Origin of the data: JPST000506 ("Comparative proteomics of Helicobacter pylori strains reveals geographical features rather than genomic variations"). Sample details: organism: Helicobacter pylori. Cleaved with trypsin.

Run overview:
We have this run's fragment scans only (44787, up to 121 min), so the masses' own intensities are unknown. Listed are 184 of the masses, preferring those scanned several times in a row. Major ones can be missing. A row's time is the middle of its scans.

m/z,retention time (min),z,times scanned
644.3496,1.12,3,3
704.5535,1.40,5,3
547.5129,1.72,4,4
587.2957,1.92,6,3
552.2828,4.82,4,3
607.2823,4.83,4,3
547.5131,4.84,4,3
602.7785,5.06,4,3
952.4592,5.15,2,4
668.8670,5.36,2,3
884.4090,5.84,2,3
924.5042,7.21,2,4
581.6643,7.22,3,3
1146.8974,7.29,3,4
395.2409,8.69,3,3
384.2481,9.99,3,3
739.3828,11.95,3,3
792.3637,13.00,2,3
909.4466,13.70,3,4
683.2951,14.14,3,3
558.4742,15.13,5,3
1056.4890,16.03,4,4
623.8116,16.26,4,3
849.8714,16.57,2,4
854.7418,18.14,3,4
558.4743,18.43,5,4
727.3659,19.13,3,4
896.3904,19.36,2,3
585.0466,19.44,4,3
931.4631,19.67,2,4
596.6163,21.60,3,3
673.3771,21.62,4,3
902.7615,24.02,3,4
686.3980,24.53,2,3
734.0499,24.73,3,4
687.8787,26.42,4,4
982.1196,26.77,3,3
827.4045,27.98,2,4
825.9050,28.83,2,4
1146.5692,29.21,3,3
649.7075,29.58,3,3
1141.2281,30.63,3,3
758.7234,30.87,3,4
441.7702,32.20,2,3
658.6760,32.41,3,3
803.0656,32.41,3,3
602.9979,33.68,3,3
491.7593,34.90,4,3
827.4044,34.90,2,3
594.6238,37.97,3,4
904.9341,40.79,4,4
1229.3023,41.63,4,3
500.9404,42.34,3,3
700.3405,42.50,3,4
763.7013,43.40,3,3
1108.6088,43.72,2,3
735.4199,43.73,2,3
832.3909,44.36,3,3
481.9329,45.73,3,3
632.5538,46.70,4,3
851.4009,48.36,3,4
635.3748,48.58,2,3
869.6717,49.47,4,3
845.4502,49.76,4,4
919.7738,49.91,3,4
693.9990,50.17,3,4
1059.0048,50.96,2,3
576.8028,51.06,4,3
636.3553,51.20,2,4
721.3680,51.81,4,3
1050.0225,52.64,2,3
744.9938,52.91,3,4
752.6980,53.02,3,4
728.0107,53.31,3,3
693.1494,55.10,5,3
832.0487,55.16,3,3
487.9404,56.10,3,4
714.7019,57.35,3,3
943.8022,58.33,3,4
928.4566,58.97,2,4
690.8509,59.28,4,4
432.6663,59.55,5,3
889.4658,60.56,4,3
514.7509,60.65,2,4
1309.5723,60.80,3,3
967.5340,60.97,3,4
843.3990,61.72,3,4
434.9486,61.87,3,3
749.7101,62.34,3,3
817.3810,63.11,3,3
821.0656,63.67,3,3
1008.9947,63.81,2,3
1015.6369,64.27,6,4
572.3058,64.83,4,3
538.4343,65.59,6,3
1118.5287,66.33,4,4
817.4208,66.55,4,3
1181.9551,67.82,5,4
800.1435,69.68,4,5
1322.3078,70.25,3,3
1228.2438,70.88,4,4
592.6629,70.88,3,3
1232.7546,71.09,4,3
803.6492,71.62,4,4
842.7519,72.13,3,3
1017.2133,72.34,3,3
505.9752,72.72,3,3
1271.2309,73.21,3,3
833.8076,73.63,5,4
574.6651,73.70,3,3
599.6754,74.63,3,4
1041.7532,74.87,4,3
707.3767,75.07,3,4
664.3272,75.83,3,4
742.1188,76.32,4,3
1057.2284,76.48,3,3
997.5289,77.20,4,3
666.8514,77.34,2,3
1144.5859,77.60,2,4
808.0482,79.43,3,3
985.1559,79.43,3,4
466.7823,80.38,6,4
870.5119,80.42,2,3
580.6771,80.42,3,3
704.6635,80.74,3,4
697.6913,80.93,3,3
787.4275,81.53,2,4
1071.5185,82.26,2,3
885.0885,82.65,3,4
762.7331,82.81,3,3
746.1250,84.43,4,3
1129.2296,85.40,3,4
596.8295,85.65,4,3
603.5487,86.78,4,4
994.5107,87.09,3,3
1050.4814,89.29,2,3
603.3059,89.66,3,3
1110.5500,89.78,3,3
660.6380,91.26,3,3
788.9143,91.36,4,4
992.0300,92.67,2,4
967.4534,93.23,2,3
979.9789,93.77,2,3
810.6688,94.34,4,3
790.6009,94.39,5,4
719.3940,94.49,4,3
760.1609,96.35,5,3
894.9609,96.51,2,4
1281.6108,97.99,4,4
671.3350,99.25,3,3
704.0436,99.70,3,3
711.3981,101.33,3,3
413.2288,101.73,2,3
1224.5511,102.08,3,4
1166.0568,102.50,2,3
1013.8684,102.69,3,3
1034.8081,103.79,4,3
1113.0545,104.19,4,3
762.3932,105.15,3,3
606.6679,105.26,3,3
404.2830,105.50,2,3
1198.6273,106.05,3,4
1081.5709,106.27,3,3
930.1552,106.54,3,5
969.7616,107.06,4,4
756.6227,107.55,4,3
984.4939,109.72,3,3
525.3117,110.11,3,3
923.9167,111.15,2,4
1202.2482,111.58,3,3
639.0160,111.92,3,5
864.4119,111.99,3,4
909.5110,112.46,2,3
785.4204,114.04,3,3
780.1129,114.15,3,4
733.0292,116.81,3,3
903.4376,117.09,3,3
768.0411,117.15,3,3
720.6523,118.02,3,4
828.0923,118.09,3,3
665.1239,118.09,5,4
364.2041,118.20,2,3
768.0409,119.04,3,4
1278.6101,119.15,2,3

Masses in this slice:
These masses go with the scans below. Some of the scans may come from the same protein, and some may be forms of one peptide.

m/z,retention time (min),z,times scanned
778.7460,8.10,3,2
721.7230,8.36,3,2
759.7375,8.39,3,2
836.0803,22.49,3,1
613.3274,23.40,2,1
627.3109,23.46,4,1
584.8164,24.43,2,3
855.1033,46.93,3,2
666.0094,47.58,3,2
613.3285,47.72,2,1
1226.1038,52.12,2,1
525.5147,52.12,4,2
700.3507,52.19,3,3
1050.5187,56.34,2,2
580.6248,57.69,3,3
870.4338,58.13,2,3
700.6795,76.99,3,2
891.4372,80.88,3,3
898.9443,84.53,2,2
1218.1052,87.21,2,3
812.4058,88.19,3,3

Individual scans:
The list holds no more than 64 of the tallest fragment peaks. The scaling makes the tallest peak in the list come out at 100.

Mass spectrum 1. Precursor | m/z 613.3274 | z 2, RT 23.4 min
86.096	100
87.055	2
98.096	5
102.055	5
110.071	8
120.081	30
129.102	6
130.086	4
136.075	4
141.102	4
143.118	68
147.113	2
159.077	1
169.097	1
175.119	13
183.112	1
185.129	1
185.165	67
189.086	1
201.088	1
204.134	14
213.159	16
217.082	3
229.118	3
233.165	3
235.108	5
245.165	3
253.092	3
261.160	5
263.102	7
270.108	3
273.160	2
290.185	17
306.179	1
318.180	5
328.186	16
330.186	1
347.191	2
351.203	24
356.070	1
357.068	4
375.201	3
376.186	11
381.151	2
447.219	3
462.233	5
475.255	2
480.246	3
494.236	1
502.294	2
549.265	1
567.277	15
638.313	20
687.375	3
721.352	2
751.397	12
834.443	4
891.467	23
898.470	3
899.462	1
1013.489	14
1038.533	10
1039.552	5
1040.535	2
Proposed peptide: VIDFLASE[+57.0215]FK
Match probability: 0.35
Next best: VIDFLASEFK[+57.0215] (confidence 0.05); none of these (confidence 0.60)
Source protein: a variant or close relative of Chaperone protein DnaK (dnaK, Q9ZMW4), if the peptide is right
Matched peaks, assuming the first:
y(1)	147.11
y(3)	480.25
y(4)	567.28
y(5)	638.31
y(6)	751.40
y(7)	898.47
y(8)	1013.49
b(2)	213.16
b(3)	328.19
b(4)	475.26
y(1)-H2O	129.10
y(1)-NH3	130.09
y(3)-H2O	462.23
y(4)-H2O	549.27
a(2)	185.17
int AS	159.08
int LA	185.13
int ID	229.12
int FL-CO	233.17
int DF-CO	235.11
int FL	261.16
int DF	263.10
int IDF	376.19
int DFLA	447.22
Imm-L/I	86.10
Imm-F	120.08
y(7) 13C	899.46

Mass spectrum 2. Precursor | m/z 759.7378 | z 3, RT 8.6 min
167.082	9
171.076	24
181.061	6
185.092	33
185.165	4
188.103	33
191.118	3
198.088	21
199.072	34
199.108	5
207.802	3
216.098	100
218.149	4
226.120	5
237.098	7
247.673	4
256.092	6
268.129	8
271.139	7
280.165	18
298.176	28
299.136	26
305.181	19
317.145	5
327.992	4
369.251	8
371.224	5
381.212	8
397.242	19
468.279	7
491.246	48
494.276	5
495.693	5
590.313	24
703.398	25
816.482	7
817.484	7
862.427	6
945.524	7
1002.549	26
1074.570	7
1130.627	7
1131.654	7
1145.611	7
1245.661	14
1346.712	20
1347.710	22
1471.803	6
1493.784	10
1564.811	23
Proposed peptide: NTTPSIVAFTDKGEILVGESAK
Match probability: 0.99
Next best: none in contention
Source protein: Chaperone protein DnaK (dnaK, Q9ZMW4)
Matched peaks:
y(2)	218.15
y(3)	305.18
y(5)	491.25
y(6)	590.31
y(7)	703.40
y(8)	816.48
y(9)	945.52
y(10)	1002.55
y(12)	1245.66
y(13)	1346.71
y(14)	1493.78
y(15)	1564.81
b(2)	216.10
b(3)	317.15
b(2)-H2O	198.09
b(2)-NH3	199.07
b(3)-H2O	299.14
a(2)	188.10
int PS-H2O	167.08
int PS	185.09
int TP	199.11
int PSI-H2O	280.17
int PSI	298.18
int SIVA	371.22
int PSIV	397.24
int PSIVA	468.28
y(13) 13C	1347.71

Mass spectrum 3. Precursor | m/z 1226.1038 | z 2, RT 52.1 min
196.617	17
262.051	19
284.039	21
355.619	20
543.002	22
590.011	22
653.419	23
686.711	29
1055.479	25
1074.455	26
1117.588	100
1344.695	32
Proposed peptide: ELSSAM[+15.9949]ETEINLPFITADATGPK
Match probability: 0.60
Next best: none of these (confidence 0.40)
Source protein: Chaperone protein DnaK (dnaK, Q9ZMW4), if the peptide is right
Matched peaks:
y(11)	1117.59
y(13)	1344.70

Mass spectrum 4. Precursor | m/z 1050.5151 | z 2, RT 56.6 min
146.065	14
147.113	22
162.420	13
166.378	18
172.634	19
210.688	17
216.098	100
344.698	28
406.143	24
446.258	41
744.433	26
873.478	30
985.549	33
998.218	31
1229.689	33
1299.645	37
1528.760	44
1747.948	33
Proposed peptide: TNLNENDANEIQNAIN[+0.9840]ALK
Match probability: 0.75
Next best: TNLNENDANEIQN[+0.9840]AINALK (confidence 0.10); none of these (confidence 0.15)
Source protein: Chaperone protein DnaK (dnaK, Q9ZMW4)
Matched peaks, assuming the first:
y(1)	147.11
y(4)	446.26
y(7)	744.43
y(9)	985.55
y(12)	1299.65
y(14)	1528.76
b(2)	216.10

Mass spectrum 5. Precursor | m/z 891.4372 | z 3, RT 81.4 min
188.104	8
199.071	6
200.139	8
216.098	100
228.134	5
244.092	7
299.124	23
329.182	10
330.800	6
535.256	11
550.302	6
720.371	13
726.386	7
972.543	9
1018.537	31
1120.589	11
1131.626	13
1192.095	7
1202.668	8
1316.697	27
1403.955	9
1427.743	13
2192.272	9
Proposed peptide: TNLNENDANEIQNAINALK[+57.0215]DC[+57.0215]IK
Match probability: 0.35
Next best: none of these (confidence 0.65)
Source protein: Chaperone protein DnaK (dnaK, Q9ZMW4), if the peptide is right
Matched peaks:
y(4)	535.26
y(5)	720.37
y(8)	1018.54
y(9)	1131.63
y(10)	1202.67
y(11)	1316.70
b(2)	216.10
b(3)	329.18
y(12)-NH3	1427.74
b(2)-NH3	199.07
a(2)	188.10
int NL-CO	200.14
int NL	228.13
int NE	244.09

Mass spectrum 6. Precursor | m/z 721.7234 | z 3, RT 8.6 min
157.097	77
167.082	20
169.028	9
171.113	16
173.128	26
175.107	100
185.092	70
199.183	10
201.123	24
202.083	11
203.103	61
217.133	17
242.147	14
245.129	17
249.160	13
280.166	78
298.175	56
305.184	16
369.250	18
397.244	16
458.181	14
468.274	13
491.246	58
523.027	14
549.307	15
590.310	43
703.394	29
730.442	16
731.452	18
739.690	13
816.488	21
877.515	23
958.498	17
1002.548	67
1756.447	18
Against scan 2, the neutral mass is about 114.04 Da lighter. The peaks in common include that scan's y(3), y(5), y(6), y(7), y(8) and y(10). Moved by the same mass: that scan's b(3) to 203.10 (b(2) here).
Proposed peptide: TTPSIVAFTDKGEILVGESAK
Match probability: 0.90
Next best: none in contention
Source protein: Chaperone protein DnaK (dnaK, Q9ZMW4)
Matched peaks:
y(3)	305.18
y(5)	491.25
y(6)	590.31
y(7)	703.39
y(8)	816.49
y(10)	1002.55
b(2)	203.10
y(2)-NH3	201.12
b(2)-H2O	185.09
a(2)	175.11
int VG	157.10
int VA	171.11
int PSI-H2O	280.17
int PSI	298.18
int PSIV	397.24

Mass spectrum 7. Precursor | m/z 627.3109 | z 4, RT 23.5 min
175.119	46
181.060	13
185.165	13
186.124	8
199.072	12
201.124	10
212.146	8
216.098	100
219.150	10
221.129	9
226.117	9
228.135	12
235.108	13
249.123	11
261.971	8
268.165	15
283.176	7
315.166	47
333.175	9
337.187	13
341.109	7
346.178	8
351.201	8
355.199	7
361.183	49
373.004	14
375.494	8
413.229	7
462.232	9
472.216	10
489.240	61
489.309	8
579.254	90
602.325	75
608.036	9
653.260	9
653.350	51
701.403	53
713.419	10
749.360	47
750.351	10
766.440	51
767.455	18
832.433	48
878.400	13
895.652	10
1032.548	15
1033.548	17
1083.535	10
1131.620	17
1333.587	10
Proposed peptide: SQVFSTAEDNQPAVSIMVLQGER
Match probability: 0.99
Next best: none in contention
Source protein: Chaperone protein DnaK (dnaK, Q9ZMW4)
Matched peaks:
y(1)	175.12
y(3)	361.18
y(4)	489.24
y(5)	602.33
y(6)(2+)	351.20
y(7)	832.43
y(9)	1032.55
y(10)	1131.62
b(2)	216.10
b(3)	315.17
b(4)	462.23
y(4)-NH3	472.22
b(2)-NH3	199.07
int SI	201.12
int QP	226.12
int QV	228.14
int FS	235.11
int PAV	268.17
int PAVS	355.20
y(9) 13C	1033.55

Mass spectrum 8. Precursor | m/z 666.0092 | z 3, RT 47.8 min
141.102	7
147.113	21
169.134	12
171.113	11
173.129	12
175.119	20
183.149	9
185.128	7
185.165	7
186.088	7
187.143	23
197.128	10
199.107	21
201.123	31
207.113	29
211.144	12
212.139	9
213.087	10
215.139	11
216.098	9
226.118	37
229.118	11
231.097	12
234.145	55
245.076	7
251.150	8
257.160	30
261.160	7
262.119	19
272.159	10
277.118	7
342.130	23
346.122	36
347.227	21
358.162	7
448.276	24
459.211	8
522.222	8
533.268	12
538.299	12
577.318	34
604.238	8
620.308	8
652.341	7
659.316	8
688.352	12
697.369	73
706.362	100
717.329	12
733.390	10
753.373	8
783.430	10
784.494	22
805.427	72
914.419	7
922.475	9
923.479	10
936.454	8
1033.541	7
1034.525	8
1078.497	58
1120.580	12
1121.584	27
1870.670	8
Proposed peptide: [+57.0215]-AKFESLTEDLVEETISK
Match probability: 0.60
Next best: AK[+57.0215]FESLTEDLVEETISK (confidence 0.10); none of these (confidence 0.30)
Source protein: Chaperone protein DnaK (dnaK, Q9ZMW4), if the peptide is right
Matched peaks, assuming the first:
y(1)	147.11
y(2)	234.15
y(3)	347.23
y(4)	448.28
y(5)	577.32
y(6)	706.36
y(7)	805.43
y(9)	1033.54
b(2)	257.16
b(4)	533.27
b(5)	620.31
b(6)	733.39
b(9)	1078.50
y(6)-H2O	688.35
int TED	346.12
int EDL	358.16
int LTED	459.21

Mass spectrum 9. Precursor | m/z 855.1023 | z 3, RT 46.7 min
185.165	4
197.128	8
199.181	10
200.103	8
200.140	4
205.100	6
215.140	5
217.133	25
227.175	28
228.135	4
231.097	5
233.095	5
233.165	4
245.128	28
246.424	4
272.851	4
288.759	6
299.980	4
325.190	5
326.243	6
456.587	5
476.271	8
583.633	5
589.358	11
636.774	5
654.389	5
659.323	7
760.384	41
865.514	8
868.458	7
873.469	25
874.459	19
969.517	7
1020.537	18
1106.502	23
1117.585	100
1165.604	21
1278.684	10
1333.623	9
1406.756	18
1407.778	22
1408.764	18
Proposed peptide: KELSSAMETEINLPFITADATGPK
Match probability: 0.90
Next best: none in contention
Source protein: Chaperone protein DnaK (dnaK, Q9ZMW4)
Matched peaks:
y(8)	760.38
y(9)	873.47
y(10)	1020.54
y(11)	1117.59
b(10)	1106.50
b(12)	1333.62
y(5)-H2O(2+)	228.14
int IT-H2O	197.13
int IT	215.14
int PF-CO	217.13
int ET	231.10
int PF	245.13
int NLP	325.19
y(9) 13C	874.46

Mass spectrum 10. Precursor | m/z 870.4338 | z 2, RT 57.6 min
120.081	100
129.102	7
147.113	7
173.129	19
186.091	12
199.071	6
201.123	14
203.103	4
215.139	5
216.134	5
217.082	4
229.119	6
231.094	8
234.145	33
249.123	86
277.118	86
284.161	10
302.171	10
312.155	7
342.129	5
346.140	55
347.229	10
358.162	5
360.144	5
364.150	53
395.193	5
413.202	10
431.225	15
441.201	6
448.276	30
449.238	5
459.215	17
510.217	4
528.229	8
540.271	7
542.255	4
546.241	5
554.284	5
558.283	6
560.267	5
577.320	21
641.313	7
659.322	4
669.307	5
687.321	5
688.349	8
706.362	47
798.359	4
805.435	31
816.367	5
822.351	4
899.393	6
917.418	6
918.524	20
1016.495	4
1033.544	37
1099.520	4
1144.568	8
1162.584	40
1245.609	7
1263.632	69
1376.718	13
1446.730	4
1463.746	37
Proposed peptide: FESLTEDLVEETISK
Match probability: 0.99
Next best: none in contention
Source protein: Chaperone protein DnaK (dnaK, Q9ZMW4)
Matched peaks:
y(1)	147.11
y(2)	234.15
y(3)	347.23
y(4)	448.28
y(5)	577.32
y(6)	706.36
y(7)	805.44
y(9)	1033.54
y(10)	1162.58
y(11)	1263.63
y(12)	1376.72
y(13)	1463.75
b(2)	277.12
b(3)	364.15
b(7)	822.35
y(1)-H2O	129.10
y(2)-H2O	216.13
y(6)-H2O	688.35
y(10)-H2O	1144.57
y(13)-NH3	1446.73
b(3)-H2O	346.14
b(5)-H2O	560.27
b(8)-H2O	917.42
b(9)-H2O	1016.50
a(2)	249.12
int SL-CO	173.13
int ES-H2O	199.07
int SL	201.12
int TE-CO	203.10
int LT	215.14
int ES	217.08
int DL	229.12
int TE	231.09
int SLT-H2O	284.16
int SLT	302.17
int EET-H2O	342.13
int EDL	358.16
int EET	360.14
int LTED	459.22
Imm-F	120.08

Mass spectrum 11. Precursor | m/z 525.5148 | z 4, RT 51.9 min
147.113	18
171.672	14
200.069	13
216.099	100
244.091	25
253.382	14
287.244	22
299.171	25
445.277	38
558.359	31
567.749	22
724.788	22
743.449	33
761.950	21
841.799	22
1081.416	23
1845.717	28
Proposed peptide: TNLNENDANEIQNAINALK
Match probability: 0.90
Next best: none in contention
Source protein: Chaperone protein DnaK (dnaK, Q9ZMW4)
Matched peaks:
y(1)	147.11
y(4)	445.28
y(5)	558.36
y(7)	743.45
b(2)	216.10
int NE	244.09
int NAI	299.17

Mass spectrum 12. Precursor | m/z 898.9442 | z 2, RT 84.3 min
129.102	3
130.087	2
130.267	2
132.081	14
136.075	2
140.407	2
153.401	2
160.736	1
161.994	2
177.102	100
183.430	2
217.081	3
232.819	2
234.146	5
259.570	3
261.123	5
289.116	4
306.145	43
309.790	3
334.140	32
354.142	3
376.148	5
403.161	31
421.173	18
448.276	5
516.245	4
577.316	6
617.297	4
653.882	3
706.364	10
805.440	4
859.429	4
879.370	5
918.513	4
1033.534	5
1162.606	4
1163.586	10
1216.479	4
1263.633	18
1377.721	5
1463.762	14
Against scan 10, this peptide measures about 57.02 Da heavier. The peaks in common include scan 10's y(2), y(4), y(5), y(6), y(7), y(9), y(11) and y(13). Shifted by that mass: scan 10's b(2) to 334.14, b(3) to 421.17, b(7) to 879.37.
Proposed peptide: [+57.0215]-FESLTEDLVEETISK
Match probability: 0.55
Next best: FE[+57.0215]SLTEDLVEETISK (confidence 0.15); none of these (confidence 0.30)
Source protein: Chaperone protein DnaK (dnaK, Q9ZMW4), if the peptide is right
Matched peaks, assuming the first:
y(2)	234.15
y(4)	448.28
y(5)	577.32
y(6)	706.36
y(7)	805.44
y(8)	918.51
y(9)	1033.53
y(11)	1263.63
y(13)	1463.76
b(2)	334.14
b(3)	421.17
b(7)	879.37
y(1)-H2O	129.10
y(1)-NH3	130.09
b(3)-H2O	403.16
b(4)-H2O	516.25
b(5)-H2O	617.30
a(1)	177.10
a(2)	306.15
int ES	217.08

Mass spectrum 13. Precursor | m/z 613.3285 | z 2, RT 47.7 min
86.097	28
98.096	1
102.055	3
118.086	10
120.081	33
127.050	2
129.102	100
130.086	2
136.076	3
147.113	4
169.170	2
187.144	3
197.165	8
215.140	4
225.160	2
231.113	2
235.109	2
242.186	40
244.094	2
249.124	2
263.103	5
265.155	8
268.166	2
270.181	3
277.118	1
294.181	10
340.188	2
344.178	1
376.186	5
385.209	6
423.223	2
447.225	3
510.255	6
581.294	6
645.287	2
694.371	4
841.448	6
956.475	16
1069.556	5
Proposed peptide: [+57.0215]-VIDFLASEFK
Match probability: 0.90
Next best: none in contention
Source protein: a variant or close relative of Chaperone protein DnaK (dnaK, Q9ZMW4)
Matched peaks:
y(1)	147.11
y(2)	294.18
y(3)	423.22
y(4)	510.26
y(5)	581.29
y(6)	694.37
y(7)	841.45
y(8)	956.48
y(9)	1069.56
b(2)	270.18
b(3)	385.21
y(1)-NH3	130.09
a(1)	129.10
a(2)	242.19
int DF-CO	235.11
int EF-CO	249.12
int DF	263.10
int EF	277.12
int IDF	376.19
int DFLA	447.23
Imm-L/I	86.10
Imm-E	102.06
Imm-F	120.08

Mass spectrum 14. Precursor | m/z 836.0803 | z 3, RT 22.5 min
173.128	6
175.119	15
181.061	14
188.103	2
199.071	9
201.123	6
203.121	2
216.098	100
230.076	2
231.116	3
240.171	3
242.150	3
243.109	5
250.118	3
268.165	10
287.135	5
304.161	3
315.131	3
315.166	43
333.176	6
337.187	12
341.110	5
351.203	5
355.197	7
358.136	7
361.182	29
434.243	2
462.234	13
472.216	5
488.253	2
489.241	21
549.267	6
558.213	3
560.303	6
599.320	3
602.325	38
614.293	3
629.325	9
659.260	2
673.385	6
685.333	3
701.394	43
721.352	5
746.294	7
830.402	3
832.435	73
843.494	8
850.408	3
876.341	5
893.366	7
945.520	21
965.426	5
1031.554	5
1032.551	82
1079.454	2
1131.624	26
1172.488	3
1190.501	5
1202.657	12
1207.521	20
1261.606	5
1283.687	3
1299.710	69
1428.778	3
Same neutral mass as scan 7, at another charge. Shared peaks include that scan's y(1), y(3), y(4), y(5), y(6)(2+), y(7), y(9) and y(10).
Proposed peptide: SQVFSTAEDNQPAVSIMVLQGER
Match probability: 0.99
Next best: none in contention
Source protein: Chaperone protein DnaK (dnaK, Q9ZMW4)
Matched peaks:
y(1)	175.12
y(2)	304.16
y(3)	361.18
y(4)	489.24
y(5)	602.33
y(6)	701.39
y(6)(2+)	351.20
y(7)	832.44
y(8)	945.52
y(9)	1032.55
y(10)	1131.62
y(11)	1202.66
y(12)	1299.71
b(2)	216.10
b(3)	315.17
b(4)	462.23
b(5)	549.27
b(7)	721.35
b(9)	965.43
b(10)	1079.45
b(11)	1207.52
y(2)-NH3	287.14
y(4)-NH3	472.22
b(2)-NH3	199.07
b(11)-NH3	1190.50
a(2)	188.10
a(4)	434.24
p-NH3(3+)	830.40
int SI-CO	173.13
int SI	201.12
int MV-CO	203.12
int DN	230.08
int MV	231.12
int LQ	242.15
int NQ	243.11
int PAV	268.17
int QGE	315.13
int PAVS	355.20
int DNQ	358.14
int PAVSIM	599.32

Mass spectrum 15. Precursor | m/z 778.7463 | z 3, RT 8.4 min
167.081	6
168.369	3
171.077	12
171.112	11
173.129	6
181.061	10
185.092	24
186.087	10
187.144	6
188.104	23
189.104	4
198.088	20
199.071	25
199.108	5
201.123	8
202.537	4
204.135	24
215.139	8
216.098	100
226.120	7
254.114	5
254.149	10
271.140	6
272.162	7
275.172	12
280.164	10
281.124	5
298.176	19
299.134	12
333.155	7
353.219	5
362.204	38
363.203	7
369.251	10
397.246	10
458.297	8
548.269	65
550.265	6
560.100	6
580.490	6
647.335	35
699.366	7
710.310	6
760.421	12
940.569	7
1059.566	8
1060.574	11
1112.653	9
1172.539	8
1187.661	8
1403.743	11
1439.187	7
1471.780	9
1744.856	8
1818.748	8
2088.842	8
Proposed peptide: none found

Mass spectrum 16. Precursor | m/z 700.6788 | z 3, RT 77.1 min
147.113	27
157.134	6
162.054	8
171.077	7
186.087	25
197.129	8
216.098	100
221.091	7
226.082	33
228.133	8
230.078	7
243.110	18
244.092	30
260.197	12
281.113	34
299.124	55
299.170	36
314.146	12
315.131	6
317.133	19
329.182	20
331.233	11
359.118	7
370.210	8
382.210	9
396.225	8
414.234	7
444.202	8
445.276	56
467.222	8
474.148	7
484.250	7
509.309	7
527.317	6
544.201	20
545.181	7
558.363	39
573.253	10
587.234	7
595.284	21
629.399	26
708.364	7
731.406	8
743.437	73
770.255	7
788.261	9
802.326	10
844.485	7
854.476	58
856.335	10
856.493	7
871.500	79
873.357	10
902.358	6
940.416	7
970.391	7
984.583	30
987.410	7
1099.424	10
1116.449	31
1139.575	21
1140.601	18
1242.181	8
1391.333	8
Against scan 11, the neutral mass is about 0.98 Da heavier. Recurring here: scan 11's b(2), y(1), y(4), y(5) and y(7).
Proposed peptide: TNLN[+0.9840]ENDANEIQNAINALK
Match probability: 0.90
Next best: TNLNEN[+0.9840]DANEIQNAINALK (confidence 0.05)
Source protein: Chaperone protein DnaK (dnaK, Q9ZMW4)
Matched peaks, assuming the first:
y(1)	147.11
y(2)	260.20
y(3)	331.23
y(4)	445.28
y(5)	558.36
y(6)	629.40
y(7)	743.44
y(8)	871.50
y(9)	984.58
b(2)	216.10
b(3)	329.18
b(4)	444.20
b(5)	573.25
b(7)	802.33
b(8)	873.36
b(9)	987.41
b(10)	1116.45
y(8)-NH3	854.48
b(8)-NH3	856.34
b(10)-NH3	1099.42
int AN	186.09
int EN-H2O	226.08
int NL	228.13
int ND	230.08
int QN	243.11
int EN	244.09
int NAI	299.17
int QNA	314.15
int ANE	315.13
int N[+0.9840]EN	359.12
int AINA	370.21
int N[+0.9840]END	474.15

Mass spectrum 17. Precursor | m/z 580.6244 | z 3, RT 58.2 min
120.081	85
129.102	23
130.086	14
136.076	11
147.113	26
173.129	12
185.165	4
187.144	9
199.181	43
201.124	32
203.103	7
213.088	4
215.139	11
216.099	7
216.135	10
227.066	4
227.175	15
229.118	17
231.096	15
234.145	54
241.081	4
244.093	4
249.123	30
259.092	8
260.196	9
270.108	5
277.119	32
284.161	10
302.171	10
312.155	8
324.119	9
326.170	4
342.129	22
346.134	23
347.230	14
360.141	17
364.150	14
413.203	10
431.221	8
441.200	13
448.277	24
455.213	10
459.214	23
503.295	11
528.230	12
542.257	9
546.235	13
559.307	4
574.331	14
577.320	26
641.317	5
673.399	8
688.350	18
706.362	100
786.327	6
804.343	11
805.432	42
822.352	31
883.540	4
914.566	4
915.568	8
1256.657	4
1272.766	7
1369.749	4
The same neutral mass as scan 10, at another charge. The peaks in common include that scan's b(7), y(1), y(2), y(3), y(4), y(5), y(6) and y(7).
Proposed peptide: FESLTEDLVEETISK
Match probability: 0.99
Next best: none in contention
Source protein: Chaperone protein DnaK (dnaK, Q9ZMW4)
Matched peaks:
y(1)	147.11
y(2)	234.15
y(3)	347.23
y(4)	448.28
y(5)	577.32
y(6)	706.36
y(7)	805.43
b(2)	277.12
b(3)	364.15
b(7)	822.35
y(1)-H2O	129.10
y(1)-NH3	130.09
y(2)-H2O	216.14
y(5)-H2O	559.31
y(6)-H2O	688.35
b(7)-H2O	804.34
a(2)	249.12
int SL-CO	173.13
int LT-CO	187.14
int SL	201.12
int TE-CO	203.10
int TE-H2O	213.09
int LT	215.14
int DL	229.12
int TE	231.10
int EE-H2O	241.08
int EE	259.09
int SLT-H2O	284.16
int SLT	302.17
int EET-H2O	342.13
int EET	360.14
int ESLT	431.22
int LTED	459.21
Imm-F	120.08

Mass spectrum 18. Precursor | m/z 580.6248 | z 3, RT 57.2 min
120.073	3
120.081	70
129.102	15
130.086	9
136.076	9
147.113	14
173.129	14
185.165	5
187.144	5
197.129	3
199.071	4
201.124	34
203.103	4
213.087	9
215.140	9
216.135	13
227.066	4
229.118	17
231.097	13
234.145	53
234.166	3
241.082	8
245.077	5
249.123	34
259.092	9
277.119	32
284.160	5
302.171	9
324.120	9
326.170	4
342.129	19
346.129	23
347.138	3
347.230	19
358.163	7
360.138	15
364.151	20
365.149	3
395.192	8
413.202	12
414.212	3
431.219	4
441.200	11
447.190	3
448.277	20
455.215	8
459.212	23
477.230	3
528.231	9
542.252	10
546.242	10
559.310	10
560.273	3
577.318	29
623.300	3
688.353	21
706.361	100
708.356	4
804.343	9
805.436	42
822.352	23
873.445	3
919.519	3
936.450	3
Same neutral mass as scan 10, at another charge and at about the same time. Shared peaks include scan 10's b(7), y(1), y(2), y(3), y(4), y(5), y(6) and y(7).
Proposed peptide: FESLTEDLVEETISK
Match probability: 0.99
Next best: none in contention
Source protein: Chaperone protein DnaK (dnaK, Q9ZMW4)
Matched peaks:
y(1)	147.11
y(2)	234.15
y(3)	347.23
y(4)	448.28
y(5)	577.32
y(6)	706.36
y(7)	805.44
b(2)	277.12
b(3)	364.15
b(4)	477.23
b(7)	822.35
y(1)-H2O	129.10
y(1)-NH3	130.09
y(2)-H2O	216.14
y(5)-H2O	559.31
y(6)-H2O	688.35
b(5)-H2O	560.27
b(7)-H2O	804.34
a(2)	249.12
int SL-CO	173.13
int LT-CO	187.14
int LT-H2O	197.13
int SL	201.12
int TE-CO	203.10
int TE-H2O	213.09
int LT	215.14
int ED-H2O	227.07
int DL	229.12
int TE	231.10
int EE-H2O	241.08
int ED	245.08
int EE	259.09
int SLT-H2O	284.16
int SLT	302.17
int EET-H2O	342.13
int TED	346.13
int EDL	358.16
int EET	360.14
int ESLT	431.22
int LTED	459.21
Imm-F	120.08
int TED 13C	347.14
b(3) 13C	365.15

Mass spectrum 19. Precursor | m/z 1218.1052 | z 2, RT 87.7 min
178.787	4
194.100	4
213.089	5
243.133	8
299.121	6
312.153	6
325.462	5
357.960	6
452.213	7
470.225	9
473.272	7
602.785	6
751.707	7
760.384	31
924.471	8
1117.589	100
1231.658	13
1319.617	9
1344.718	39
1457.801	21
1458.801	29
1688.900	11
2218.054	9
Proposed peptide: ELSSAMETEINLPFITADATGPK
Match probability: 0.90
Next best: none in contention
Source protein: Chaperone protein DnaK (dnaK, Q9ZMW4)
Matched peaks:
y(5)	473.27
y(8)	760.38
y(11)	1117.59
y(13)	1344.72
y(14)	1457.80
b(2)	243.13
b(3)-H2O	312.15
b(5)-H2O	470.23
y(14) 13C	1458.80

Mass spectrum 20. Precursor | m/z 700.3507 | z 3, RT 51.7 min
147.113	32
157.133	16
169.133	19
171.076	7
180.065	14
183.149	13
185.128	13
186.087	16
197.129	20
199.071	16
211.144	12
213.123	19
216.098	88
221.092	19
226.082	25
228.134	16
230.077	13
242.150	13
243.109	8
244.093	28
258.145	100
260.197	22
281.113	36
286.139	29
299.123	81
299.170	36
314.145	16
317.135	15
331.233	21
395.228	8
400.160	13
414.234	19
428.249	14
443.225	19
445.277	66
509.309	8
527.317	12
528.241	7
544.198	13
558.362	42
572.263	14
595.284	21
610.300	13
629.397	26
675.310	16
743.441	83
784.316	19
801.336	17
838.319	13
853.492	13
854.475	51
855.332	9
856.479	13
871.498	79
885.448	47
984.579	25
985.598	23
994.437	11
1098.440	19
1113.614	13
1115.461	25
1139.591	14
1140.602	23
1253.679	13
The same neutral mass as scan 11, in a different charge state and at about the same time. Shared peaks include that scan's b(2), y(1), y(4), y(5) and y(7).
Proposed peptide: TNLNENDANEIQNAINALK
Match probability: 0.99
Next best: none in contention
Source protein: Chaperone protein DnaK (dnaK, Q9ZMW4)
Matched peaks:
y(1)	147.11
y(2)	260.20
y(3)	331.23
y(4)	445.28
y(5)	558.36
y(6)	629.40
y(7)	743.44
y(8)	871.50
y(9)	984.58
y(10)	1113.61
b(2)	216.10
b(4)	443.23
b(5)	572.26
b(7)	801.34
b(10)	1115.46
y(4)-NH3	428.25
y(8)-NH3	854.48
b(2)-NH3	199.07
b(7)-NH3	784.32
b(10)-NH3	1098.44
int AI-CO	157.13
int AI	185.13
int AN	186.09
int NE-H2O	226.08
int NL	228.13
int ND	230.08
int IQ	242.15
int QN	243.11
int NE	244.09
int NAI	299.17
int QNA	314.15
y(9) 13C	985.60

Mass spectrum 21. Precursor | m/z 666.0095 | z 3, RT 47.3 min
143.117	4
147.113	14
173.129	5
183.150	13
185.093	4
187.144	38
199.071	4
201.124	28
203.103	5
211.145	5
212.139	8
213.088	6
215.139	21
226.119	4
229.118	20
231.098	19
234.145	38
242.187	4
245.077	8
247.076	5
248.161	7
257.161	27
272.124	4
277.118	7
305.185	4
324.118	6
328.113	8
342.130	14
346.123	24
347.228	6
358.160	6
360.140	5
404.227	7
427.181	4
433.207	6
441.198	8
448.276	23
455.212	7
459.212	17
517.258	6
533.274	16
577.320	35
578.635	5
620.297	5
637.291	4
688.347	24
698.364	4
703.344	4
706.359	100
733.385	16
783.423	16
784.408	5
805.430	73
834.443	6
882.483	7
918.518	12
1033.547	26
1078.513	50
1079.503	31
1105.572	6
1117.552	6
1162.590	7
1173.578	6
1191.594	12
Relative to scan 10, this peptide measures about 256.15 Da heavier. Recurring here: that scan's y(2), y(3), y(4), y(5), y(6), y(7), y(9) and y(10). Moved by the same mass: that scan's b(2) to 533.27 (b(4) here), b(3) to 620.30 (b(5) here), b(7) to 1078.51 (b(9) here).
Proposed peptide: [+57.0215]-AKFESLTEDLVEETISK
Match probability: 0.65
Next best: AK[+57.0215]FESLTEDLVEETISK (confidence 0.05); none of these (confidence 0.30)
Source protein: Chaperone protein DnaK (dnaK, Q9ZMW4), if the peptide is right
Matched peaks, assuming the first:
y(1)	147.11
y(2)	234.15
y(3)	347.23
y(4)	448.28
y(5)	577.32
y(6)	706.36
y(7)	805.43
y(8)	918.52
y(9)	1033.55
y(10)	1162.59
b(2)	257.16
b(3)	404.23
b(4)	533.27
b(5)	620.30
b(6)	733.39
b(7)	834.44
b(9)	1078.51
b(10)	1191.59
y(6)-H2O	688.35
b(10)-H2O	1173.58
int SL-CO	173.13
int LT-CO	187.14
int SL	201.12
int TE-CO	203.10
int TE-H2O	213.09
int LT	215.14
int DL	229.12
int TE	231.10
int ED	245.08
int FE	277.12
int TED-H2O	328.11
int EET-H2O	342.13
int TED	346.12
int EDL	358.16
int EET	360.14
int LTED	459.21
b(9) 13C	1079.50

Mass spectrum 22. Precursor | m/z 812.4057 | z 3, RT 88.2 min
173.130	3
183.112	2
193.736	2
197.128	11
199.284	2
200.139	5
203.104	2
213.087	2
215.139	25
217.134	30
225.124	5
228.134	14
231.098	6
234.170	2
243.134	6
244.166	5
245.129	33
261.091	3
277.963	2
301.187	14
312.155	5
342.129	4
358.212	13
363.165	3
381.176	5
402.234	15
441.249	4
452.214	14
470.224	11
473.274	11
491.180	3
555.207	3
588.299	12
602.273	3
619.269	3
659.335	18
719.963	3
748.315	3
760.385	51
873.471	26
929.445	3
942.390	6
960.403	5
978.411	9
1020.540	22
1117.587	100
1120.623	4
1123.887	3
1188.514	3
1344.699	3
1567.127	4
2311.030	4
The same neutral mass as scan 19, at another charge and at about the same time. Recurring here: that scan's b(2), y(5), y(8), y(11) and y(13).
Proposed peptide: ELSSAMETEINLPFITADATGPK
Match probability: 0.99
Next best: none in contention
Source protein: Chaperone protein DnaK (dnaK, Q9ZMW4)
Matched peaks:
y(2)	244.17
y(3)	301.19
y(4)	402.23
y(5)	473.27
y(6)	588.30
y(7)	659.34
y(8)	760.39
y(9)	873.47
y(10)	1020.54
y(11)	1117.59
y(13)	1344.70
b(2)	243.13
b(6)	619.27
b(7)	748.32
b(9)	978.41
y(5)-H2O(2+)	228.13
b(2)-H2O	225.12
b(3)-H2O	312.16
b(5)-H2O	470.22
b(9)-H2O	960.40
b(11)-NH3	1188.51
a(2)	215.14
int ET-CO	203.10
int ET-H2O	213.09
int PF-CO	217.13
int ET	231.10
int PF	245.13
int ME	261.09
int LPF	358.21
int METE	491.18

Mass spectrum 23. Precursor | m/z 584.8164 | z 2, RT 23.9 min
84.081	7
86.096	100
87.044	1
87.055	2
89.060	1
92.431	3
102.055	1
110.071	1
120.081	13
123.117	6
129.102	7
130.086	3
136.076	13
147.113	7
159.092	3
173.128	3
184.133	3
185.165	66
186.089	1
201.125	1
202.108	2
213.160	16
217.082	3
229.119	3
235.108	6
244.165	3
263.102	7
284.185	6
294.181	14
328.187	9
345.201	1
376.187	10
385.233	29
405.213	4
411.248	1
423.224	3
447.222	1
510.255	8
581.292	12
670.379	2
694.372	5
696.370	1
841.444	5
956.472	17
Compared with scan 13, this peptide measures about 57.02 Da lighter. Shared peaks include scan 13's y(1), y(2), y(3), y(4), y(5), y(6), y(7) and y(8). Moved by the same mass: scan 13's b(2) to 213.16, b(3) to 328.19.
Proposed peptide: VIDFLASEFK
Match probability: 0.99
Next best: none in contention
Source protein: a variant or close relative of Chaperone protein DnaK (dnaK, Q9ZMW4)
Matched peaks:
y(1)	147.11
y(2)	294.18
y(3)	423.22
y(4)	510.26
y(5)	581.29
y(6)	694.37
y(7)	841.44
y(8)	956.47
b(2)	213.16
b(3)	328.19
y(1)-H2O	129.10
y(1)-NH3	130.09
y(3)-H2O	405.21
a(2)	185.17
int ID-CO	201.13
int SE	217.08
int ID	229.12
int DF-CO	235.11
int DF	263.10
int IDF	376.19
int DFLA	447.22
Imm-K-NH3	84.08
Imm-L/I	86.10
Imm-E	102.06
Imm-F	120.08

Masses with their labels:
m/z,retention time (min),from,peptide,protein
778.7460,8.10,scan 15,unlabelled,-
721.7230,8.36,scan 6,TTPSIVAFTDKGEILVGESAK,dnaK
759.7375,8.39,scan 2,NTTPSIVAFTDKGEILVGESAK,dnaK
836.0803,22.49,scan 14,SQVFSTAEDNQPAVSIMVLQGER,dnaK
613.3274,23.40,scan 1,VIDFLASE[+57.0215]FK (only a guess),"a variant or close relative of dnaK, if the peptide is right"
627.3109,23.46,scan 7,SQVFSTAEDNQPAVSIMVLQGER,dnaK
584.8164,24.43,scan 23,VIDFLASEFK,a variant or close relative of dnaK
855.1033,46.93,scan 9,KELSSAMETEINLPFITADATGPK,dnaK
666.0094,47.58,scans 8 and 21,[+57.0215]-AKFESLTEDLVEETISK (uncertain),"dnaK, if the peptide is right"
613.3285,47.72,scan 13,[+57.0215]-VIDFLASEFK,a variant or close relative of dnaK
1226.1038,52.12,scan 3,ELSSAM[+15.9949]ETEINLPFITADATGPK (uncertain),"dnaK, if the peptide is right"
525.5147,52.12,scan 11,TNLNENDANEIQNAINALK,dnaK
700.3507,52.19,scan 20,TNLNENDANEIQNAINALK,dnaK
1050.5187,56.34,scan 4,TNLNENDANEIQNAIN[+0.9840]ALK (site uncertain),dnaK
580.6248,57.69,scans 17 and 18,FESLTEDLVEETISK,dnaK
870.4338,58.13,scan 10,FESLTEDLVEETISK,dnaK
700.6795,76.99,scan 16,TNLN[+0.9840]ENDANEIQNAINALK (site uncertain),dnaK
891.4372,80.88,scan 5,TNLNENDANEIQNAINALK[+57.0215]DC[+57.0215]IK (only a guess),"dnaK, if the peptide is right"
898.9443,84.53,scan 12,[+57.0215]-FESLTEDLVEETISK (uncertain),"dnaK, if the peptide is right"
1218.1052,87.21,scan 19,ELSSAMETEINLPFITADATGPK,dnaK
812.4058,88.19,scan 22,ELSSAMETEINLPFITADATGPK,dnaK

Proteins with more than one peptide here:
- Scans 2, 4, 6, 7, 9, 10, 11, 13, 14, 16, 17, 18, 19, 20, 22 and 23: 8 peptides of Chaperone protein DnaK (dnaK, Q9ZMW4) or of its close relatives. Scans 1, 3, 5, 8, 12 and 21 may belong here too.